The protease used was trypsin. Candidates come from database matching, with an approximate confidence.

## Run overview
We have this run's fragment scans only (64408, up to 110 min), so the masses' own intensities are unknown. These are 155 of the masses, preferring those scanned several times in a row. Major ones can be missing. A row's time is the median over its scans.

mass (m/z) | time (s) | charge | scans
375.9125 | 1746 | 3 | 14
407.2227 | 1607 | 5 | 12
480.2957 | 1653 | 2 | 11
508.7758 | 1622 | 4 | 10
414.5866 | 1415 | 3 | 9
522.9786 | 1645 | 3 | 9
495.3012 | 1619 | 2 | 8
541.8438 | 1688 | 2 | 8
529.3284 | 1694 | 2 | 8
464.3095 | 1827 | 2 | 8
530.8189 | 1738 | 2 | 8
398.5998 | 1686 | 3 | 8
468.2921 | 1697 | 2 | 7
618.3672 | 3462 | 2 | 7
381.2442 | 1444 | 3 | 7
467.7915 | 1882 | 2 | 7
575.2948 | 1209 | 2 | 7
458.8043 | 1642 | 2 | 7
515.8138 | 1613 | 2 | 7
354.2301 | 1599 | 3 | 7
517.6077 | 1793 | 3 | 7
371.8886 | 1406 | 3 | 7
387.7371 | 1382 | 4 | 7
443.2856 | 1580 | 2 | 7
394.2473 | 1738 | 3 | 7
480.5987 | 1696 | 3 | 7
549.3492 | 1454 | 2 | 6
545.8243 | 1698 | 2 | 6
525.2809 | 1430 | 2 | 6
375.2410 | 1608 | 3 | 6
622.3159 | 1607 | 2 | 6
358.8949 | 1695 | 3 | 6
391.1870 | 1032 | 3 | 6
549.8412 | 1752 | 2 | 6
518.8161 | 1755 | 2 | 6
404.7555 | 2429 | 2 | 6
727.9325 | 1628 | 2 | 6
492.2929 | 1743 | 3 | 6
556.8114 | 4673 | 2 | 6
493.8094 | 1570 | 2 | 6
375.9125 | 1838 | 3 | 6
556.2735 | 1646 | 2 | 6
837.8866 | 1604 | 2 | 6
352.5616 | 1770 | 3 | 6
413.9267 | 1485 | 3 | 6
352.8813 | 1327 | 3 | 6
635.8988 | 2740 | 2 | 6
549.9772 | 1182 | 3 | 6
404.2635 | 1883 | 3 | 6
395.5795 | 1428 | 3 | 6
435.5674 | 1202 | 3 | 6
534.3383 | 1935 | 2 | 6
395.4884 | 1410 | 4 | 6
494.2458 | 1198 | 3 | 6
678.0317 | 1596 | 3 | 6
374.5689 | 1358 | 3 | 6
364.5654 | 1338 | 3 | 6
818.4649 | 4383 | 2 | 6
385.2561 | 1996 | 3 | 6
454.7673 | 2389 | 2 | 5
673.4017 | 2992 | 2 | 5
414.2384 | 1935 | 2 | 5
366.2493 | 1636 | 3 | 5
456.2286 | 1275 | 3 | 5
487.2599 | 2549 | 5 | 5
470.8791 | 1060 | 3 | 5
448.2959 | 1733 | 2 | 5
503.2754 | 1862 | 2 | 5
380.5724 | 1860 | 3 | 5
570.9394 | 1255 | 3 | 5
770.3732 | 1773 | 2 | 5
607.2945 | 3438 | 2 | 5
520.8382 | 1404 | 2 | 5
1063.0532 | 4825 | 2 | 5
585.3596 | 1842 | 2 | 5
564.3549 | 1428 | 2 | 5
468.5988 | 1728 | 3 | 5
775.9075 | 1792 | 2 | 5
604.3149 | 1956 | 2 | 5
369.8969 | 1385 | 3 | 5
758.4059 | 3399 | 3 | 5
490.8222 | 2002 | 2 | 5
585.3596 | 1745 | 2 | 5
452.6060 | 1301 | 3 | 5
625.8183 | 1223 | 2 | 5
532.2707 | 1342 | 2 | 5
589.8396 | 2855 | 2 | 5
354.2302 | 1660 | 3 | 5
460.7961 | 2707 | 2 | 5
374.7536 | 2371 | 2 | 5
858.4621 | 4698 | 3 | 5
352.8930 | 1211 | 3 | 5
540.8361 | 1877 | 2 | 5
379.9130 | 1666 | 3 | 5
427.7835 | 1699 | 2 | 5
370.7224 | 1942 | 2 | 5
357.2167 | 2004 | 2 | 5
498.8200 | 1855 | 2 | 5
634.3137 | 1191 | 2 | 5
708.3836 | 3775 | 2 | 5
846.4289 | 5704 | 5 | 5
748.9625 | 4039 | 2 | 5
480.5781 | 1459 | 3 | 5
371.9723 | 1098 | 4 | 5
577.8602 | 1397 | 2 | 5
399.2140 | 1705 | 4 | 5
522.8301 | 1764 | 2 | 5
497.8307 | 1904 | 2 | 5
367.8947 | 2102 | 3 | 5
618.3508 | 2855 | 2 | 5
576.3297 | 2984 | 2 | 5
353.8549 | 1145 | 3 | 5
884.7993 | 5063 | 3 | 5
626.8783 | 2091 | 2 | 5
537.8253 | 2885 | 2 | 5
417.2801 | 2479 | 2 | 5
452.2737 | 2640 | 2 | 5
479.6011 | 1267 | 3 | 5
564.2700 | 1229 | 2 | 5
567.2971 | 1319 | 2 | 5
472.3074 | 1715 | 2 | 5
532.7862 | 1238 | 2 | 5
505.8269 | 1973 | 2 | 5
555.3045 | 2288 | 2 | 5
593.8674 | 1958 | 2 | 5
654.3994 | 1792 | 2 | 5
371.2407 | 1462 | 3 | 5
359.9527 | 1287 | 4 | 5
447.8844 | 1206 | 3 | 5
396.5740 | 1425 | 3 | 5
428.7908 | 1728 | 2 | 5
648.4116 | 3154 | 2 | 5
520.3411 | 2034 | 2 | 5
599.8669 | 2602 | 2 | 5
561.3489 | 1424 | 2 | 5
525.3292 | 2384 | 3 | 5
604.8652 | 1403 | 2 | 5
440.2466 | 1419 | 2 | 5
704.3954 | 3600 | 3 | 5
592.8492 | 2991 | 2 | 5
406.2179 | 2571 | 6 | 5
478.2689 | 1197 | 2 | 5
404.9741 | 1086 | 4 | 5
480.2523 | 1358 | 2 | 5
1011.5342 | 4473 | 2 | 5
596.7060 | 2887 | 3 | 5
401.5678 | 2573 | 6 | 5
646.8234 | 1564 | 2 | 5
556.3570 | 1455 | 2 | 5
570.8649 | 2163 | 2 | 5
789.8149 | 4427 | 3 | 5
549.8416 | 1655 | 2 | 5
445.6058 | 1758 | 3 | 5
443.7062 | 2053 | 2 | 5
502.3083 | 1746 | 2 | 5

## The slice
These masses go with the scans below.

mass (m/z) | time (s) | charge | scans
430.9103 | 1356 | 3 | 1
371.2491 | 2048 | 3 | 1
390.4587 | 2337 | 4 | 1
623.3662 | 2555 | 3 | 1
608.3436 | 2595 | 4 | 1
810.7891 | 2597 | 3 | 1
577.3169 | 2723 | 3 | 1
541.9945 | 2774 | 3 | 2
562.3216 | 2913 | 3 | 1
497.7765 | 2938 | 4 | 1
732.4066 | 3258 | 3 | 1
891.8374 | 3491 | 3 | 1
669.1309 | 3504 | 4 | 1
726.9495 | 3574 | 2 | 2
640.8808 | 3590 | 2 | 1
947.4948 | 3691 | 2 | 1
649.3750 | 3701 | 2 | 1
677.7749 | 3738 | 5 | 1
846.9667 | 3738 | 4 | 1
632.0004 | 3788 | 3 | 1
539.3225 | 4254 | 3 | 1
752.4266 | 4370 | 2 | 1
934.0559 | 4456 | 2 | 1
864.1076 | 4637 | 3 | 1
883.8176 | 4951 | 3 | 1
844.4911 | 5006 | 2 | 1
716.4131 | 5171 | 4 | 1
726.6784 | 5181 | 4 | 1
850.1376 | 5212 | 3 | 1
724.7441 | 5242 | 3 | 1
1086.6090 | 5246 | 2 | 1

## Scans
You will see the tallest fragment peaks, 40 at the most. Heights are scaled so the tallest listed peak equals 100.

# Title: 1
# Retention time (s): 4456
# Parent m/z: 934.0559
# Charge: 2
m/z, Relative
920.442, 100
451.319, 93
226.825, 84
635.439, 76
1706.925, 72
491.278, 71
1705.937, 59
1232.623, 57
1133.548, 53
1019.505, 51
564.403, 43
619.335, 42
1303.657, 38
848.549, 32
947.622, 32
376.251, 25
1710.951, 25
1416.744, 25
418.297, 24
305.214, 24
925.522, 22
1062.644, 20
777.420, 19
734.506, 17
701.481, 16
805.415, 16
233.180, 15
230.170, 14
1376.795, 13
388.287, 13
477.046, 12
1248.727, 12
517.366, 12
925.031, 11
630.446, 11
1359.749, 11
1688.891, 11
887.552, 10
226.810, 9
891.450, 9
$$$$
Peaks accounted for:
m/z 305.214: intact tag
m/z 418.297: b1
m/z 451.319: y1
m/z 517.366: b2
m/z 619.335: y9^2
m/z 630.446: b3
m/z 701.481: b4
m/z 887.552: b6
Peptide: (tmtpro)-IVIAGEITEADK(tmtpro)
Estimated probability: 98%
Runners-up: none close
Probably co-isolated: (tmtpro)-ADQWDVNVALK(tmtpro) (2+), giving b2 491.278, y2 564.403, y3 635.439, y4 734.506, b4 805.415, y5 848.549, b5 920.442, y6 947.622, b6 1019.505, y7 1062.644, b7 1133.548, b8 1232.623, y8 1248.727, b9 1303.657, b10 1416.744

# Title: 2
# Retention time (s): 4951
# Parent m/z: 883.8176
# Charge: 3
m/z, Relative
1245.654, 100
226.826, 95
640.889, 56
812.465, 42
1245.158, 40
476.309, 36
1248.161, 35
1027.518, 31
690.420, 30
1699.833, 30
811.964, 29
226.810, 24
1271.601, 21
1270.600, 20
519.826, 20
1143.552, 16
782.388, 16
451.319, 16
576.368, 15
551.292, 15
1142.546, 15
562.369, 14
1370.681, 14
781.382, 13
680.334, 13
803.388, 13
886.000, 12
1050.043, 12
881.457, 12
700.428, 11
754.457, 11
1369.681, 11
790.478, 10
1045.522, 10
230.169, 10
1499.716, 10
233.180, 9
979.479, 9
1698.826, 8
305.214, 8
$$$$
Peaks accounted for:
m/z 305.214: intact tag
m/z 476.309: b3^2
m/z 519.826: b4^2
m/z 551.292: y4
m/z 576.368: b5^2
m/z 640.889: b6^2
m/z 680.334: y5
m/z 690.420: b7^2
m/z 754.457: b8^2
m/z 781.382: y6
m/z 811.964: b9^2
m/z 812.465: b9^2 isotope
m/z 1027.518: y8
m/z 1142.546: y9
m/z 1143.552: y9 isotope
m/z 1270.600: y10
m/z 1271.601: y10 isotope
m/z 1369.681: y11
m/z 1370.681: y11 isotope
m/z 1698.826: y14
Peptide: (tmtpro)-K(tmtpro)VDSLEVQDFVTEVYNR
Estimated probability: 99%
Runners-up: none close

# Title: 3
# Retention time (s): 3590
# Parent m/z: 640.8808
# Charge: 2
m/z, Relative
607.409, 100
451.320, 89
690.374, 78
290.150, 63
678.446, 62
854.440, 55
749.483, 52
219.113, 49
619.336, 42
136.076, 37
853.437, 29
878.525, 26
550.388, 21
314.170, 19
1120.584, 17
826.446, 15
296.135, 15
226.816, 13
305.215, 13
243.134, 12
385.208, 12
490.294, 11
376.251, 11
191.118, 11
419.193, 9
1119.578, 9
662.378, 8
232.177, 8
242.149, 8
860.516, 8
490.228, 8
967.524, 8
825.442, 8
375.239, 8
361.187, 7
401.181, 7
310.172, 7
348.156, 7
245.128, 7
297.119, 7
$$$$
Peaks accounted for:
m/z 191.118: a2
m/z 219.113: b2
m/z 243.134: int(LE)
m/z 290.150: b3
m/z 305.215: intact tag
m/z 314.170: int(ALE)
m/z 385.208: int(AALE)
m/z 451.320: y1
m/z 550.388: y2
m/z 607.409: y3
m/z 678.446: y4
m/z 749.483: y5
m/z 860.516: y6-H2O
m/z 878.525: y6
Peptide: FAALEAAGVK(tmtpro)
Estimated probability: 99%
Runners-up: none close

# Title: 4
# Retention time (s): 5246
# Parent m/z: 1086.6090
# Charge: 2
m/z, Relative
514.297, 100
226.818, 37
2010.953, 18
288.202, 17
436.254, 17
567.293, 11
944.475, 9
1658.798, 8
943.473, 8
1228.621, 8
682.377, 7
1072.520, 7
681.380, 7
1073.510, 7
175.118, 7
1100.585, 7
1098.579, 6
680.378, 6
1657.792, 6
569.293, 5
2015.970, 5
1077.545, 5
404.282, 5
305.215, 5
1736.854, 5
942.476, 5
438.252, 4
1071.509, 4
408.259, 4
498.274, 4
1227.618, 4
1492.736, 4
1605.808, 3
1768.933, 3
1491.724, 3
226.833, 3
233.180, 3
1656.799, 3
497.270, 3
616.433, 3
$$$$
Peaks accounted for:
m/z 175.118: y1
m/z 305.215: intact tag
m/z 404.282: b1
m/z 616.433: b3
m/z 1768.933: y17
Peptide: (tmtpro)-VVLGSEVSPIANIIEDGR
Estimated probability: 60%
Runners-up: none close
Probably co-isolated: (tmtpro)-MMLFDEPTSALDPELR (2+), giving y2 288.202, y4 514.297, b2 567.293, b3 680.378, b5 942.476, y10 1098.579, y11 1227.618

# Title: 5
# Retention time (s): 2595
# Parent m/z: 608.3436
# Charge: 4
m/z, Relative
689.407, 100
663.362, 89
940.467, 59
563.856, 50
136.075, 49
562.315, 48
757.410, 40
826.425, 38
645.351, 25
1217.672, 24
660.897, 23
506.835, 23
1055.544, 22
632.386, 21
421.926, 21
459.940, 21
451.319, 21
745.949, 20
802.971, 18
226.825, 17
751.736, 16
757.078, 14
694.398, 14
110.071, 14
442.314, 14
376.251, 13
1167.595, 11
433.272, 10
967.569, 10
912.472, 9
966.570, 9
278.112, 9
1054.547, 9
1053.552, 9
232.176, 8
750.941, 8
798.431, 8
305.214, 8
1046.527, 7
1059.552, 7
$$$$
Peaks accounted for:
m/z 110.071: immonium H
m/z 136.075: immonium Y
m/z 278.112: int(YN)
m/z 305.214: intact tag
m/z 376.251: b1
m/z 421.926: y5^3
m/z 433.272: b2
m/z 442.314: y2^2
m/z 451.319: y1
m/z 459.940: y7^3
m/z 506.835: y3^2
m/z 562.315: b3
m/z 563.856: y4^2
m/z 632.386: y5^2
m/z 645.351: b4-H2O
m/z 660.897: y6^2
m/z 663.362: b4
m/z 689.407: y7^2
m/z 745.949: y8^2
m/z 798.431: a5
m/z 802.971: y9^2
m/z 826.425: b5
m/z 912.472: a6
m/z 940.467: b6
m/z 1053.552: b7
m/z 1054.547: b7 isotope
m/z 1167.595: b9
Peptide: (tmtpro)-AGETYNIGGHNEK(tmtpro)K(tmtpro)
Estimated probability: 99%
Runners-up: none close

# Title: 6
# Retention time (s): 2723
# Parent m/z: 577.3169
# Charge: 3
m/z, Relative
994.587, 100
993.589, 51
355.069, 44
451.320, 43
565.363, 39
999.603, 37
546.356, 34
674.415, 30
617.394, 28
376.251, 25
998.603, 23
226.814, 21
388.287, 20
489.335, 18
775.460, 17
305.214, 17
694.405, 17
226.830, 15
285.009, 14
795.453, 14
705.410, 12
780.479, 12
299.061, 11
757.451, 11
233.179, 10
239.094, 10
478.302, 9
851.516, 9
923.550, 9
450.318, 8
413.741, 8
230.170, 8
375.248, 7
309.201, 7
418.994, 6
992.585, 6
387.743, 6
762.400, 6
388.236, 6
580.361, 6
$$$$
Peaks accounted for:
m/z 305.214: intact tag
m/z 376.251: b1
m/z 451.320: y1
m/z 489.335: b2
m/z 546.356: b3
m/z 565.363: y2
m/z 617.394: b4
m/z 674.415: b5
m/z 694.405: y3
m/z 757.451: b6-H2O
m/z 775.460: b6
m/z 795.453: y4
Peptide: (tmtpro)-ALGAGTC(cam)TENK(tmtpro)
Estimated probability: 99%
Runners-up: none close

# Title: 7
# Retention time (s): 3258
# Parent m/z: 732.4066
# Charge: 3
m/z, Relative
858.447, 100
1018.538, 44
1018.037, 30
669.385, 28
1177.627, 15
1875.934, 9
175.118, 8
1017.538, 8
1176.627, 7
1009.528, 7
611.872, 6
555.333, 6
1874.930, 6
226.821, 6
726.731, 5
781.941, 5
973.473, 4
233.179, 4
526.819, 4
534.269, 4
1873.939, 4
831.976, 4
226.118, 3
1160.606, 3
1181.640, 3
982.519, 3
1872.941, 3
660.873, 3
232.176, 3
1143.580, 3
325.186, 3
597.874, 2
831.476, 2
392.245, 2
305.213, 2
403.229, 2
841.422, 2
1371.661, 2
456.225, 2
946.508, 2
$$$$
Peaks accounted for:
m/z 175.118: y1
m/z 226.118: int(PQ)
m/z 305.213: intact tag
m/z 325.186: int(PQV)
m/z 392.245: b1
m/z 403.229: y3
m/z 456.225: int(PQVM)
m/z 526.819: b4^2
m/z 534.269: y4
m/z 555.333: b5^2
m/z 611.872: b6^2
m/z 660.873: b7-NH3^2
m/z 669.385: b7^2
m/z 726.731: prec-NH3^3
m/z 781.941: b9^2
m/z 831.476: b10^2
m/z 831.976: b10^2 isotope
m/z 841.422: y7-NH3
m/z 858.447: y7
m/z 973.473: y8
m/z 1143.580: y10
m/z 1371.661: y12
Peptide: (tmtpro)-SK(tmtpro)NNGIDPQVMVER
Estimated probability: 99%
Runners-up: none close

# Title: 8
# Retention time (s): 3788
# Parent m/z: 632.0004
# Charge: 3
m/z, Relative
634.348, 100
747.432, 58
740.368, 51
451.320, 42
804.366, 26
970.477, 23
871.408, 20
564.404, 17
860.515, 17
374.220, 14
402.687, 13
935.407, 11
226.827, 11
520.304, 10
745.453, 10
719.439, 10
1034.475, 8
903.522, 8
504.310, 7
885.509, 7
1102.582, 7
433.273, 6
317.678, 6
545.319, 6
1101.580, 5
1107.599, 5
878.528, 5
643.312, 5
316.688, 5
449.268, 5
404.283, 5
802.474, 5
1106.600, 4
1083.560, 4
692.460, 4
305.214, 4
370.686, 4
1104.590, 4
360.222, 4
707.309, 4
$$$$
Peaks accounted for:
m/z 305.214: intact tag
m/z 370.686: y7-CH4SO^2
m/z 402.687: y7^2
m/z 449.268: b2
m/z 520.304: b3
m/z 634.348: b4
m/z 643.312: y6-CH4SO
m/z 707.309: y6
m/z 719.439: a5
m/z 740.368: y7-CH4SO
m/z 747.432: b5
m/z 804.366: y7
m/z 860.515: b6
m/z 871.408: y8-CH4SO
m/z 935.407: y8
m/z 970.477: y9-CH4SO
m/z 1034.475: y9
m/z 1083.560: y10-CH4SO
Peptide: (tmtpro)-GSANILVMPNM(ox)EAAR
Estimated probability: 99%
Runners-up: none close
Probably co-isolated: (tmtpro)-QAQIGTIDAQIK(tmtpro) (3+), giving y1 451.320, b2 504.310, y2 564.404, y3 692.460, b4 745.453, b5 802.474, y5 878.528, b6 903.522

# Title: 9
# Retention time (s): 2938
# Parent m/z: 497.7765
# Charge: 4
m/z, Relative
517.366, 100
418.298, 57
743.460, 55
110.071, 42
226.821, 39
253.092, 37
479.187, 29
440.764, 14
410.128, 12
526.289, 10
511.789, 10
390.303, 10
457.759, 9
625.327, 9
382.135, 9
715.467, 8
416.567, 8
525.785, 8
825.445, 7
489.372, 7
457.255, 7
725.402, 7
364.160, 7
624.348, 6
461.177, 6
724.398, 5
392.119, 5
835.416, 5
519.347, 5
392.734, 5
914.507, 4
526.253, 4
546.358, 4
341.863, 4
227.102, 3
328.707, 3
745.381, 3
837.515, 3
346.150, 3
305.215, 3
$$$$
Peaks accounted for:
m/z 110.071: immonium H
m/z 305.215: intact tag
m/z 328.707: b3^2
m/z 390.303: a1
m/z 392.734: b5^2
m/z 418.298: b1
m/z 457.255: b6^2
m/z 519.347: b2
m/z 525.785: b7^2
m/z 526.289: b7^2 isotope
m/z 625.327: y5
m/z 724.398: y6
m/z 825.445: y7
Peptide: (tmtpro)-ITHAGEHITVVTYSR
Estimated probability: 99%
Runners-up: none close

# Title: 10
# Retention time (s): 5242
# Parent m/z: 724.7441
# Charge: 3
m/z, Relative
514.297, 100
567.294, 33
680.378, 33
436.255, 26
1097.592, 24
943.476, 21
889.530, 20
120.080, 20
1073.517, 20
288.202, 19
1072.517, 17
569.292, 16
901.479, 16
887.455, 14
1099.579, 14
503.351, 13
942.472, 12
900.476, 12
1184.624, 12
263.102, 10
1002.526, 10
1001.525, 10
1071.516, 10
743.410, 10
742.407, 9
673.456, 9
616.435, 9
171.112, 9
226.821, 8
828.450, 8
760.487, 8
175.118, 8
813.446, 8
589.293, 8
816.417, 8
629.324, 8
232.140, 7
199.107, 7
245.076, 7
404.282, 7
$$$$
Peaks accounted for:
m/z 175.118: y1
m/z 232.140: y2
m/z 404.282: b1
m/z 503.351: b2
m/z 589.293: y5
m/z 616.435: b3
m/z 673.456: b4
m/z 760.487: b5
m/z 816.417: y7
m/z 887.455: y8
m/z 889.530: b6
m/z 1097.592: y10
m/z 1184.624: y11
Peptide: (tmtpro)-VVLGSEVSPIANIIEDGR
Estimated probability: 99%
Runners-up: none close
Probably co-isolated: (tmtpro)-MMLFDEPTSALDPELR (3+), giving y2 288.202, y4 514.297, b2 567.294, y5 629.324, b3 680.378, y6 742.407, y7 813.446, y8 900.476, b5 942.472, y9 1001.525, b6 1071.516

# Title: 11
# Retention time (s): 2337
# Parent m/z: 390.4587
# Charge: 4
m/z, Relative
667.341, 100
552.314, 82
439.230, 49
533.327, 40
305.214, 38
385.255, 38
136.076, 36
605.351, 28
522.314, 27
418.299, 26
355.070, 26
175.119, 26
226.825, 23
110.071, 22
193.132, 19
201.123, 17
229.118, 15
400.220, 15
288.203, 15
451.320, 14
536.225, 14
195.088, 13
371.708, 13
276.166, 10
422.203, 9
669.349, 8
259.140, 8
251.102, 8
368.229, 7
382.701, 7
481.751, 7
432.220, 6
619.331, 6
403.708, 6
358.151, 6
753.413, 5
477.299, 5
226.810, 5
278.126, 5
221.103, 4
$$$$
Peaks accounted for:
m/z 110.071: immonium H
m/z 136.076: immonium Y
m/z 175.119: y1
m/z 193.132: y3^2
m/z 288.203: y2
m/z 305.214: intact tag
m/z 358.151: int(YGH)
m/z 368.229: y3-NH3
m/z 371.708: y6-CH4SO^2
m/z 385.255: y3
m/z 400.220: y7-CH4SO^2
m/z 403.708: y6^2
m/z 418.299: b1
m/z 432.220: y7^2
m/z 522.314: y4
m/z 533.327: b2
m/z 605.351: y5-CH4SO
m/z 669.349: y5
m/z 753.413: b4
Peptide: (tmtpro)-LDYGHM(ox)HPIR
Estimated probability: 99%
Runners-up: none close

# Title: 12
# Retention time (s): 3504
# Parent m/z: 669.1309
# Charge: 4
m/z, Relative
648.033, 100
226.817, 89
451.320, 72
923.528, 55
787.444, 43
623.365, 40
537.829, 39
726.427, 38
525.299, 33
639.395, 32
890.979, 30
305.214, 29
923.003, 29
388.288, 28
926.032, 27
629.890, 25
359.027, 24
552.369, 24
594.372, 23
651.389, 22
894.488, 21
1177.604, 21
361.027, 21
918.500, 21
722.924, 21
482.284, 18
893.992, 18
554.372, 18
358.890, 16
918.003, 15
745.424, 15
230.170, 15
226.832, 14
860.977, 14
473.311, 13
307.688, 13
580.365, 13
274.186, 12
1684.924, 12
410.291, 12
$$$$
Peaks accounted for:
m/z 305.214: intact tag
m/z 358.890: b4^3
m/z 451.320: y1
m/z 473.311: b3^2
m/z 482.284: b8^3
m/z 525.299: b9^3
m/z 537.829: b4^2
m/z 552.369: y2
m/z 594.372: b5^2
m/z 629.890: b6^2
m/z 639.395: y3
m/z 722.924: b8^2
m/z 726.427: y4
m/z 787.444: b9^2
m/z 860.977: b10^2
m/z 918.003: b11^2
m/z 918.500: b11^2 isotope
Peptide: (tmtpro)-K(tmtpro)AHEIAGEEFNLSSTK(tmtpro)
Estimated probability: 99%
Runners-up: none close

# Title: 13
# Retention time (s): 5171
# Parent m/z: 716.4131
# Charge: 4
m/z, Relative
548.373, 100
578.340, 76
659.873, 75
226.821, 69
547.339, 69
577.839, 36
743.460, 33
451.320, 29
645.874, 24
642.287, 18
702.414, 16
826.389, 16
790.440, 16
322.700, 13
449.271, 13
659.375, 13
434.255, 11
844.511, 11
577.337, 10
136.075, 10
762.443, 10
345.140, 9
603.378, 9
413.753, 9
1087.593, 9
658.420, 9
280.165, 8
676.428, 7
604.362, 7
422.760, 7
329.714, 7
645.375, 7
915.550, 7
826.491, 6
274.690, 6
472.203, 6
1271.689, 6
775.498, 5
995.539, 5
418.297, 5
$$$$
Peaks accounted for:
m/z 274.690: y2^2
m/z 345.140: int(TAGD)
m/z 434.255: b1
m/z 451.320: y1
m/z 547.339: b2
m/z 548.373: y2
m/z 658.420: y3-H2O
m/z 676.428: y3
m/z 743.460: b4
m/z 775.498: y4
m/z 826.491: b5-H2O
m/z 844.511: b5
m/z 915.550: b6
m/z 1087.593: b8
Peptide: (tmtpro)-EIPVTAGDLDVTILSTGTVQPK(tmtpro)
Estimated probability: 90%
Runners-up: none close

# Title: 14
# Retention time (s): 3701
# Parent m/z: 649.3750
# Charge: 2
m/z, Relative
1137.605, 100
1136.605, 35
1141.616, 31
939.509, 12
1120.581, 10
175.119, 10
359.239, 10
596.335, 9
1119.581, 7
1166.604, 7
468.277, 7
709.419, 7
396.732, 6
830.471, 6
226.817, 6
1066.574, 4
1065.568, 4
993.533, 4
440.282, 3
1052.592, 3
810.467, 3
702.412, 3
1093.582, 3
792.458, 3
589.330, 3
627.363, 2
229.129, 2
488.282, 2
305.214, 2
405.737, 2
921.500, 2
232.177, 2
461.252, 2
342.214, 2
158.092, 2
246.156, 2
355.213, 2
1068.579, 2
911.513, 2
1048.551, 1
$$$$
Peaks accounted for:
m/z 158.092: y1-NH3
m/z 175.119: y1
m/z 229.129: y2-NH3
m/z 246.156: y2
m/z 305.214: intact tag
m/z 342.214: y3-NH3
m/z 359.239: y3
m/z 440.282: a1
m/z 468.277: b1
m/z 488.282: y4
m/z 589.330: y5
m/z 596.335: b2
m/z 702.412: y6
m/z 709.419: b3
m/z 792.458: b4-H2O
m/z 810.467: b4
m/z 830.471: y7
m/z 911.513: a5
m/z 921.500: b5-H2O
m/z 939.509: b5
m/z 1052.592: b6
Peptide: (tmtpro)-YQLTELAR
Estimated probability: 99%
Runners-up: none close

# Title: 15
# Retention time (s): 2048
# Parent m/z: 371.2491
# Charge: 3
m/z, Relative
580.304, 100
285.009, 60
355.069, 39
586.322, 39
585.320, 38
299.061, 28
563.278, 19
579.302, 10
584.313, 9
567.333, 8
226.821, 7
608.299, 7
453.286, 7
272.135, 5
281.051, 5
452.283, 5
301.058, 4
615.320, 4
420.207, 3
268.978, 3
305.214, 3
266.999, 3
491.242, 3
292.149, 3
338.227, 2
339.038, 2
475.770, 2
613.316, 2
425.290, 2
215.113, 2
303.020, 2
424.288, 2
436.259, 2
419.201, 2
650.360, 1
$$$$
Peaks accounted for: none made
Peptide: unknown

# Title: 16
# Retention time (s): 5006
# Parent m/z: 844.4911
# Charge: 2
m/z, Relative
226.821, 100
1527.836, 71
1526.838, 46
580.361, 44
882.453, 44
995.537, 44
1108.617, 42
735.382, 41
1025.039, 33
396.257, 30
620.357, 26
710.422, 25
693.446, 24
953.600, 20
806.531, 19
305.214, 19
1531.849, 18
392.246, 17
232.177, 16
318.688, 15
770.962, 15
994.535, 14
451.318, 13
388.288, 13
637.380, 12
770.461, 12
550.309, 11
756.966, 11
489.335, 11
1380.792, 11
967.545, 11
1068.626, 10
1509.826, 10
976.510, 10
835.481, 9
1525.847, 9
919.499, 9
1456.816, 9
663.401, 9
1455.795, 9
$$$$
Peaks accounted for:
m/z 305.214: intact tag
m/z 392.246: b1
m/z 580.361: y2
m/z 620.357: b3
m/z 693.446: y3
m/z 735.382: b4
m/z 770.962: b8^2
m/z 806.531: y4
m/z 835.481: prec-H2O^2
m/z 882.453: b5
m/z 953.600: y5
m/z 967.545: a6
m/z 995.537: b6
m/z 1068.626: y6
m/z 1108.617: b7
Peptide: (tmtpro)-SLDDFLIK(tmtpro)Q(deam)
Estimated probability: 99%
Runners-up: none close

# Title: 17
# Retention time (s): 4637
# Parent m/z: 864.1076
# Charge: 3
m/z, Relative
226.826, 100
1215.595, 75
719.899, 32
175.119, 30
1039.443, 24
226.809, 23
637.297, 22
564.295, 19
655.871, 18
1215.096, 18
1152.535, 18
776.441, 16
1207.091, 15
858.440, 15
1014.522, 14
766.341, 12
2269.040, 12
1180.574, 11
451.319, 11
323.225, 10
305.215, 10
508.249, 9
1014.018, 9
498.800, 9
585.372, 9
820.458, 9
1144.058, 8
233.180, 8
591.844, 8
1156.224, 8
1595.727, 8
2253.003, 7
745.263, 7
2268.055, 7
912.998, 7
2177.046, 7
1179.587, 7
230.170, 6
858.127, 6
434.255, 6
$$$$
Peaks accounted for:
m/z 175.119: y1
m/z 305.215: intact tag
m/z 498.800: b4^2
m/z 508.249: y4
m/z 564.295: b3
m/z 591.844: b5^2
m/z 637.297: y5
m/z 655.871: b6^2
m/z 719.899: b7^2
m/z 766.341: y6
m/z 776.441: b8^2
m/z 858.440: prec-NH3^3
m/z 912.998: b10^2
m/z 1014.018: y13^2
m/z 1014.522: y13^2 isotope
m/z 1039.443: y8
m/z 1152.535: y9
Peptide: (tmtpro)-GSDK(tmtpro)WQQISWEEAFDR
Estimated probability: 99%
Runners-up: none close

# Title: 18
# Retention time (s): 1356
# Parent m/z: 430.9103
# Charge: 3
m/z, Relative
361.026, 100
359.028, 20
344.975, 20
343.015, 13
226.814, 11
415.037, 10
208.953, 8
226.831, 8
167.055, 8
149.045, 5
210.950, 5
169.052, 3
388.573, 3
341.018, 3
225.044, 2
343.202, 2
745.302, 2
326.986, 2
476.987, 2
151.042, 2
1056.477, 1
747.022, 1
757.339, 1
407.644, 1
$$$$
Peaks accounted for: none made
Peptide: no reliable match

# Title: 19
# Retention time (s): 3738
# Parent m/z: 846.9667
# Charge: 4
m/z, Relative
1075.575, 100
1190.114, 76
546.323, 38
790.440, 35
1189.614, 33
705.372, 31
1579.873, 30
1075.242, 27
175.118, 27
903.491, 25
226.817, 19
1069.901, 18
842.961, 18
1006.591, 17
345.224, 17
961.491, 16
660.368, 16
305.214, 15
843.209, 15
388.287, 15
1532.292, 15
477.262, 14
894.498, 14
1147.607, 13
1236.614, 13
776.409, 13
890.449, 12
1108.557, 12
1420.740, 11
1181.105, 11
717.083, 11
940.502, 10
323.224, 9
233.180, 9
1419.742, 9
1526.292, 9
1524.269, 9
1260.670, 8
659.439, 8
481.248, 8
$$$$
Peaks accounted for:
m/z 175.118: y1
m/z 305.214: intact tag
m/z 477.262: b2
m/z 546.323: y6^2
m/z 705.372: b4
m/z 717.083: y12^3
m/z 776.409: b5
m/z 790.440: y10^2
m/z 890.449: b6
m/z 903.491: b11^2
m/z 961.491: b7
m/z 1006.591: y11^2
m/z 1108.557: b8
m/z 1147.607: b15^2
m/z 1236.614: b9
m/z 1579.873: y10
Peptide: (tmtpro)-GDIDANAFQHK(tmtpro)PYLDQQLK(tmtpro)DR
Estimated probability: 65%
Runners-up: (tmtpro)-GDIDANAFQHK(tmtpro)PYLDQQIK(tmtpro)DR 35%
The I/L forms fit the peaks equally well.

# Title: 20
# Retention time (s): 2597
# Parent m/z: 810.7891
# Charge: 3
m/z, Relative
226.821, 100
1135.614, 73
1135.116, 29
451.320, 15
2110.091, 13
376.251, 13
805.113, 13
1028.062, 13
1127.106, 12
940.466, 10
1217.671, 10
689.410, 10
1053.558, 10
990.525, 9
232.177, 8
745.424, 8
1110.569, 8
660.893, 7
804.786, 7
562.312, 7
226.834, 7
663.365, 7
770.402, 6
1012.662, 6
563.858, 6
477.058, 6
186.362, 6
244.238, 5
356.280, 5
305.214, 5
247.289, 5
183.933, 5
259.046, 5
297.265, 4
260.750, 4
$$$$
Same neutral mass as scan 5, at another charge and at about the same time. Shared peaks include scan 5's b3, b4, b6, b7, y1, y4^2, y6^2 and y7^2.
Peaks accounted for:
m/z 305.214: intact tag
m/z 376.251: b1
m/z 451.320: y1
m/z 562.312: b3
m/z 563.858: y4^2
m/z 660.893: y6^2
m/z 663.365: b4
m/z 689.410: y7^2
m/z 804.786: prec-H2O^3
m/z 805.113: prec-NH3^3
m/z 940.466: b6
m/z 990.525: b13^2
m/z 1012.662: y3
m/z 1028.062: y13^2
m/z 1053.558: b7
m/z 1110.569: b8
Peptide: (tmtpro)-AGETYNIGGHNEK(tmtpro)K(tmtpro)
Estimated probability: 99%
Runners-up: none close

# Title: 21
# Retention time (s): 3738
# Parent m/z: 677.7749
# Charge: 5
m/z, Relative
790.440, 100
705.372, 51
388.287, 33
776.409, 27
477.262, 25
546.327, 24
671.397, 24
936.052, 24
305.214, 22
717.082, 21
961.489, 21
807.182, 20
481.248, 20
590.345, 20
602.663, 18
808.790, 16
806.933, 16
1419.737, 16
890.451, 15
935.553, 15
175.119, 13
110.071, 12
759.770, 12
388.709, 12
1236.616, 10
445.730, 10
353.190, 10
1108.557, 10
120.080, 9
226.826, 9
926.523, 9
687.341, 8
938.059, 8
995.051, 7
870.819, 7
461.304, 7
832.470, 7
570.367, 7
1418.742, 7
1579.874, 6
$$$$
Peaks accounted for:
m/z 110.071: immonium H
m/z 120.080: immonium F
m/z 175.119: y1
m/z 305.214: intact tag
m/z 477.262: b2
m/z 546.327: y6^2
m/z 570.367: int(HK(tmtpro))
m/z 590.345: b3
m/z 602.663: b11^3
m/z 671.397: y11^3
m/z 687.341: b10^2
m/z 705.372: b4
m/z 717.082: y12^3
m/z 759.770: y13^3
m/z 776.409: b5
m/z 790.440: y10^2
m/z 808.790: y14^3
m/z 832.470: y15^3
m/z 890.451: b6
m/z 961.489: b7
m/z 1108.557: b8
m/z 1236.616: b9
m/z 1579.874: y10
Peptide: (tmtpro)-GDIDANAFQHK(tmtpro)PYLDQQLK(tmtpro)DR
Estimated probability: 65%
Runners-up: (tmtpro)-GDIDANAFQHK(tmtpro)PYLDQQIK(tmtpro)DR 35%
The I/L forms fit the peaks equally well.

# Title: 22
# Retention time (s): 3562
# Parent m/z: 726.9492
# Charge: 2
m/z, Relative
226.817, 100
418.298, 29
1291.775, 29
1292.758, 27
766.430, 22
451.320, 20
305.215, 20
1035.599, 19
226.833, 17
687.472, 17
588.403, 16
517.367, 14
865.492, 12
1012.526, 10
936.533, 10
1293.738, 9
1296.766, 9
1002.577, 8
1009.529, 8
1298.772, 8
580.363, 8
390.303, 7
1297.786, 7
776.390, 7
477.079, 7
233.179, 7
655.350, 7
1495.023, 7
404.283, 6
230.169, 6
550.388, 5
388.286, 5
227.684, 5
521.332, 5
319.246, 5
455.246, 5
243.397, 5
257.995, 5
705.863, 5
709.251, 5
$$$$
Peaks accounted for:
m/z 305.215: intact tag
m/z 390.303: a1
m/z 418.298: b1
m/z 451.320: y1
m/z 517.367: b2
m/z 580.363: y2
m/z 588.403: b3
m/z 687.472: b4
m/z 766.430: y4
m/z 865.492: y5
m/z 936.533: y6
m/z 1002.577: b7
m/z 1035.599: y7
Peptide: (tmtpro)-IVAVGQ(deam)EK(tmtpro)
Estimated probability: 98%
Runners-up: none close

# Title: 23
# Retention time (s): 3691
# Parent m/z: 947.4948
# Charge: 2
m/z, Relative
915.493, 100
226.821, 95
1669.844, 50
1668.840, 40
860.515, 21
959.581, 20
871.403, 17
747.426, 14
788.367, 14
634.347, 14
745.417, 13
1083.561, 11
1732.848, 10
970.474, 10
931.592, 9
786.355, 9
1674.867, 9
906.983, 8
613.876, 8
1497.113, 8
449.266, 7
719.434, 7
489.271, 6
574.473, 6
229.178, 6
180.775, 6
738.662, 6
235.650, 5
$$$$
The same neutral mass as scan 8, in a different charge state, but 2 min earlier. A modification may sit on another residue here, which would move the fragments between the two sites. Shared peaks include scan 8's b2, b4, b5 and b6.
Peaks accounted for:
m/z 449.266: b2
m/z 634.347: b4
m/z 719.434: a5
m/z 747.426: b5
m/z 788.367: y7
m/z 860.515: b6
m/z 871.403: y8-CH4SO
m/z 915.493: prec-CH4SO^2
m/z 931.592: a7
m/z 959.581: b7
m/z 970.474: y9-CH4SO
m/z 1083.561: y10-CH4SO
Peptide: (tmtpro)-GSANILVM(ox)PNMEAAR
Estimated probability: 85%
Runners-up: none close

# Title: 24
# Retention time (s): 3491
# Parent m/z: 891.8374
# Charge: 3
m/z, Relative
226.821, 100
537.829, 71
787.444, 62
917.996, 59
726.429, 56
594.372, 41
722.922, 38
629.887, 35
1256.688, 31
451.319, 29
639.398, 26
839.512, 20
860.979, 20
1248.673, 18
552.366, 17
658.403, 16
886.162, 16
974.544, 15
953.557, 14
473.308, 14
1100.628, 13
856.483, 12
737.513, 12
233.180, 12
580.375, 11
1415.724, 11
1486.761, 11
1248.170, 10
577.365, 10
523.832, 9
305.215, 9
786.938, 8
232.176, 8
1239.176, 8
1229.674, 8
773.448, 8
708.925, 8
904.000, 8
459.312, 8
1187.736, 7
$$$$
Same neutral mass as scan 12, at another charge and at about the same time. Shared peaks include that scan's b8^2, b9^2, b10^2, b11^2, y1, y2, y3 and y4.
Peaks accounted for:
m/z 305.215: intact tag
m/z 451.319: y1
m/z 473.308: b3^2
m/z 537.829: b4^2
m/z 552.366: y2
m/z 594.372: b5^2
m/z 629.887: b6^2
m/z 639.398: y3
m/z 658.403: b7^2
m/z 722.922: b8^2
m/z 726.429: y4
m/z 737.513: b1
m/z 787.444: b9^2
m/z 839.512: y5
m/z 860.979: b10^2
m/z 886.162: prec-NH3^3
m/z 917.996: b11^2
m/z 953.557: y6
m/z 974.544: b12^2
m/z 1100.628: y7
m/z 1187.736: b5
m/z 1229.674: y8
m/z 1415.724: y10
m/z 1486.761: y11
Peptide: (tmtpro)-K(tmtpro)AHEIAGEEFNLSSTK(tmtpro)
Estimated probability: 99%
Runners-up: none close

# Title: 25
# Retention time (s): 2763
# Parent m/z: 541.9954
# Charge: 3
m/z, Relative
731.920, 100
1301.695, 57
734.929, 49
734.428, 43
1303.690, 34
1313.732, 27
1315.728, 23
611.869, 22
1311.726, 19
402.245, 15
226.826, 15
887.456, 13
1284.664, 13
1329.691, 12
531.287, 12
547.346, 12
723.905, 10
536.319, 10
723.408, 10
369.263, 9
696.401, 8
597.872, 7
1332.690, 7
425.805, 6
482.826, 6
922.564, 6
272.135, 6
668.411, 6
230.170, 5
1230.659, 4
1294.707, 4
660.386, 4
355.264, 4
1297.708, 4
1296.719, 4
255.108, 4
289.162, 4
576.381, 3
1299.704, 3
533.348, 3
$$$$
Peaks accounted for:
m/z 272.135: y2-NH3
m/z 289.162: y2
m/z 369.263: b1^2
m/z 402.245: y3
m/z 425.805: b2^2
m/z 482.826: b3^2
m/z 531.287: y4
m/z 536.319: prec-NH3^3
m/z 547.346: b4^2
m/z 611.869: b5^2
m/z 668.411: b6^2
m/z 887.456: y7
Peptide: (tmtpro)-K(tmtpro)LNEELNR
Estimated probability: 99%
Runners-up: none close

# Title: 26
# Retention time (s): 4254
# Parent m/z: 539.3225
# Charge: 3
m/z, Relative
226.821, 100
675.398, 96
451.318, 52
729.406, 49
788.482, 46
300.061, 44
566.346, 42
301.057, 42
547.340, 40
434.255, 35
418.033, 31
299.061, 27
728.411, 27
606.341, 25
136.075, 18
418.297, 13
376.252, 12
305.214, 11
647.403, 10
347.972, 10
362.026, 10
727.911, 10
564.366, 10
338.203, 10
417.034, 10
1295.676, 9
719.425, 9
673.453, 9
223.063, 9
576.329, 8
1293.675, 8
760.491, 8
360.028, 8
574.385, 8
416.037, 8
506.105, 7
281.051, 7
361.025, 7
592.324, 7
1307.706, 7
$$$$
Peaks accounted for:
m/z 136.075: immonium Y
m/z 305.214: intact tag
m/z 434.255: b1
m/z 451.318: y1
m/z 547.340: b2
m/z 566.346: y2
m/z 647.403: a3
m/z 675.398: b3
m/z 729.406: y3
m/z 760.491: a4
m/z 788.482: b4
Peptide: (tmtpro)-ELQLVYN(deam)K(tmtpro)
Estimated probability: 99%
Runners-up: none close

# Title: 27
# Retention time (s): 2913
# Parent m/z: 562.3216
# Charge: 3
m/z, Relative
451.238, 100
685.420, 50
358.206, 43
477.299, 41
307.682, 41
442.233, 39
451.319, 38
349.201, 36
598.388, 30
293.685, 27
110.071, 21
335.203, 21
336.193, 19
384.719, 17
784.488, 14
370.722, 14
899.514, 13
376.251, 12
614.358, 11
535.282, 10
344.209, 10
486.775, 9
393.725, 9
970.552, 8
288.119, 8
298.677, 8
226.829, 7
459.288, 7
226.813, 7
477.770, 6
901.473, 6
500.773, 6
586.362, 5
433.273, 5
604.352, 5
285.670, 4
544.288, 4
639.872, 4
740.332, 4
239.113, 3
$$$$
Peaks accounted for:
m/z 110.071: immonium H
m/z 239.113: int(TH)
m/z 288.119: int(TAD)
m/z 298.677: b3-H2O^2
m/z 307.682: b3^2
m/z 349.201: b4-H2O^2
m/z 358.206: b4^2
m/z 376.251: b1
m/z 384.719: b5-H2O^2
m/z 393.725: b5^2
m/z 442.233: b6-H2O^2
m/z 451.238: b6^2
m/z 451.319: y1
m/z 459.288: b2-H2O
m/z 477.299: b2
m/z 500.773: b7^2
m/z 535.282: b8-H2O^2
m/z 544.288: b8^2
m/z 586.362: a3
m/z 598.388: y2
m/z 614.358: b3
m/z 685.420: y3
m/z 784.488: y4
m/z 899.514: y5
m/z 901.473: b6
m/z 970.552: y6
Peptide: (tmtpro)-ATHTADVSFK(tmtpro)
Estimated probability: 99%
Runners-up: none close

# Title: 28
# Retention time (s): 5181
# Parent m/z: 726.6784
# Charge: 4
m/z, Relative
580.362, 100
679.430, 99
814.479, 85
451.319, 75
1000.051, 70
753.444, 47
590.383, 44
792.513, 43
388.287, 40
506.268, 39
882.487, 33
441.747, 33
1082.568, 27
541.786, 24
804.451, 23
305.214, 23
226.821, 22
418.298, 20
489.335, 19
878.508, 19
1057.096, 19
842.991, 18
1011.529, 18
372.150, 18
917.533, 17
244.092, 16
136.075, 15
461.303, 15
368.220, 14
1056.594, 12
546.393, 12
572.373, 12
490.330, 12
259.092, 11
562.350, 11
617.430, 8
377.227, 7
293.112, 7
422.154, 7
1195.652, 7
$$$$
Peaks accounted for:
m/z 136.075: immonium Y
m/z 244.092: int(QD)
m/z 259.092: int(EE)
m/z 293.112: int(YE)
m/z 305.214: intact tag
m/z 372.150: int(GAQD)
m/z 418.298: b1
m/z 422.154: int(YEE)
m/z 451.319: y1
m/z 489.335: b2
m/z 490.330: int(K(tmtpro)G)
m/z 546.393: int(LK(tmtpro))
m/z 562.350: y2-H2O
m/z 572.373: b3-H2O
m/z 580.362: y2
m/z 590.383: b3
m/z 617.430: int(ALK(tmtpro))
m/z 679.430: y3
m/z 753.444: b4
m/z 792.513: y4
m/z 814.479: b9^2
m/z 842.991: b10^2
m/z 878.508: b11^2
m/z 882.487: b5
m/z 1000.051: b13^2
m/z 1011.529: b6
m/z 1056.594: b14^2
m/z 1057.096: b14^2 isotope
m/z 1082.568: b7
m/z 1195.652: b8
Peptide: (tmtpro)-IATYEEALK(tmtpro)GAQDIIVEK(tmtpro)
Estimated probability: 99%
Runners-up: none close

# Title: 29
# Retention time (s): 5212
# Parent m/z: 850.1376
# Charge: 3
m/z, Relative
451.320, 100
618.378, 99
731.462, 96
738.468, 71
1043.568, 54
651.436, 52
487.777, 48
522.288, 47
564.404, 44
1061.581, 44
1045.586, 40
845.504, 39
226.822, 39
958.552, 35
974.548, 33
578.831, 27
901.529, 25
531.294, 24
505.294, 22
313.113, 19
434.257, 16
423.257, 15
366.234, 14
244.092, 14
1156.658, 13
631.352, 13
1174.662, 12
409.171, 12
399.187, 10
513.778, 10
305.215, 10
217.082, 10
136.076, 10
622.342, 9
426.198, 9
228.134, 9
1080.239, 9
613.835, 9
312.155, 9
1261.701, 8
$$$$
Peaks accounted for:
m/z 136.076: immonium Y
m/z 217.082: int(ES)
m/z 228.134: int(LN)
m/z 244.092: int(NE)
m/z 305.215: intact tag
m/z 434.257: b1
m/z 451.320: y1
m/z 505.294: b2
m/z 564.404: y2
m/z 618.378: b3
m/z 651.436: y3
m/z 731.462: b4
m/z 738.468: y4
m/z 845.504: b5
m/z 901.529: y5
m/z 958.552: y6
m/z 974.548: b6
m/z 1043.568: b7-H2O
m/z 1045.586: y7
m/z 1061.581: b7
m/z 1156.658: b8-H2O
m/z 1174.662: b8
m/z 1261.701: b9
Peptide: (tmtpro)-EAILNESISELSGYSSLK(tmtpro)
Estimated probability: 99%
Runners-up: none close

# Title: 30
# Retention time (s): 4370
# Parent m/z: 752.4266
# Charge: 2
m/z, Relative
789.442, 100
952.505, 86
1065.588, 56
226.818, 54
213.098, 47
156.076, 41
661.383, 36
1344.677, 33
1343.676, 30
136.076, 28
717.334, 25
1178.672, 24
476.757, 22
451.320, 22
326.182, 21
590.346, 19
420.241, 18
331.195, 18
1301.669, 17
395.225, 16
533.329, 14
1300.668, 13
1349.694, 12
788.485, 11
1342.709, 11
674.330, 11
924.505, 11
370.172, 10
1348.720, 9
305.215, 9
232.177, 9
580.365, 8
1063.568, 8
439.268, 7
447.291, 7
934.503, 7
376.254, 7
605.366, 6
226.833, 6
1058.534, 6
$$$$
Peaks accounted for:
m/z 136.076: immonium Y
m/z 156.076: y1
m/z 213.098: y2
m/z 305.215: intact tag
m/z 326.182: y3
m/z 420.241: b1
m/z 439.268: y4
m/z 533.329: b2
m/z 590.346: b3
m/z 661.383: b4
m/z 789.442: b5
m/z 924.505: a6
m/z 934.503: b6-H2O
m/z 952.505: b6
m/z 1065.588: b7
m/z 1178.672: b8
Peptide: (tmtpro)-DIGAQYIIIGH
Estimated probability: 99%
Runners-up: none close

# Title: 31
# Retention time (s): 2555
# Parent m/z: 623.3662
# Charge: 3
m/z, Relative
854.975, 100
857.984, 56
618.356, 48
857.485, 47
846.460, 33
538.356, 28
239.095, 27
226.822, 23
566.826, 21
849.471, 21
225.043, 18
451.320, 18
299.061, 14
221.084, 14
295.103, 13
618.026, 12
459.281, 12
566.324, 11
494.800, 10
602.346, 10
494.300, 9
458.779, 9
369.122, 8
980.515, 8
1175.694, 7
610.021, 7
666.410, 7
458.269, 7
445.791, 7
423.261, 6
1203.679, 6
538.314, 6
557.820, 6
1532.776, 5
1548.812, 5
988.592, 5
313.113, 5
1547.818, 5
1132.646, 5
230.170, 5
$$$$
Peaks accounted for:
m/z 423.261: b5^2
m/z 451.320: y1
m/z 458.779: b6^2
m/z 494.300: b7^2
m/z 494.800: b7^2 isotope
m/z 538.356: y2
m/z 566.324: b9^2
m/z 666.410: y3
Peptide: (tmtpro)-REIAAAASGAQSK(tmtpro)
Estimated probability: 90%
Runners-up: none close

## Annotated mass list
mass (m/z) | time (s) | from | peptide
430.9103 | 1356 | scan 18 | no label
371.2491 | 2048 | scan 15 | no label
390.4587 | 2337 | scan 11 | (tmtpro)-LDYGHM(ox)HPIR
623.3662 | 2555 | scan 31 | (tmtpro)-REIAAAASGAQSK(tmtpro)
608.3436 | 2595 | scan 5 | (tmtpro)-AGETYNIGGHNEK(tmtpro)K(tmtpro)
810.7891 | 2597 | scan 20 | (tmtpro)-AGETYNIGGHNEK(tmtpro)K(tmtpro)
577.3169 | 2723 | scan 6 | (tmtpro)-ALGAGTC(cam)TENK(tmtpro)
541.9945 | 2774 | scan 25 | (tmtpro)-K(tmtpro)LNEELNR
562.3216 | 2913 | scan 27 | (tmtpro)-ATHTADVSFK(tmtpro)
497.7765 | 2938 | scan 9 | (tmtpro)-ITHAGEHITVVTYSR
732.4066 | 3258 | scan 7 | (tmtpro)-SK(tmtpro)NNGIDPQVMVER
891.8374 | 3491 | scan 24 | (tmtpro)-K(tmtpro)AHEIAGEEFNLSSTK(tmtpro)
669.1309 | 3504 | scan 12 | (tmtpro)-K(tmtpro)AHEIAGEEFNLSSTK(tmtpro)
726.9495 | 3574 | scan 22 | (tmtpro)-IVAVGQ(deam)EK(tmtpro)
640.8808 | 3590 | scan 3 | FAALEAAGVK(tmtpro)
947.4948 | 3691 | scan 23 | (tmtpro)-GSANILVM(ox)PNMEAAR
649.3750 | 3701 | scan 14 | (tmtpro)-YQLTELAR
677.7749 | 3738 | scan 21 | (tmtpro)-GDIDANAFQHK(tmtpro)PYLDQQLK(tmtpro)DR (I or L uncertain)
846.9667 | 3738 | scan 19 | (tmtpro)-GDIDANAFQHK(tmtpro)PYLDQQLK(tmtpro)DR (I or L uncertain)
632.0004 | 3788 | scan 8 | (tmtpro)-GSANILVMPNM(ox)EAAR
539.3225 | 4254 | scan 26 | (tmtpro)-ELQLVYN(deam)K(tmtpro)
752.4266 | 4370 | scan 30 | (tmtpro)-DIGAQYIIIGH
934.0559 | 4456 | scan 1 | (tmtpro)-IVIAGEITEADK(tmtpro)
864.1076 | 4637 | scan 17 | (tmtpro)-GSDK(tmtpro)WQQISWEEAFDR
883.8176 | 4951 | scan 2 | (tmtpro)-K(tmtpro)VDSLEVQDFVTEVYNR
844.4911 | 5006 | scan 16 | (tmtpro)-SLDDFLIK(tmtpro)Q(deam)
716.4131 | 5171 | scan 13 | (tmtpro)-EIPVTAGDLDVTILSTGTVQPK(tmtpro)
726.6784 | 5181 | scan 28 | (tmtpro)-IATYEEALK(tmtpro)GAQDIIVEK(tmtpro)
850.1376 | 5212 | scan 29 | (tmtpro)-EAILNESISELSGYSSLK(tmtpro)
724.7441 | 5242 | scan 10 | (tmtpro)-VVLGSEVSPIANIIEDGR
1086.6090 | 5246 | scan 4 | (tmtpro)-VVLGSEVSPIANIIEDGR (uncertain)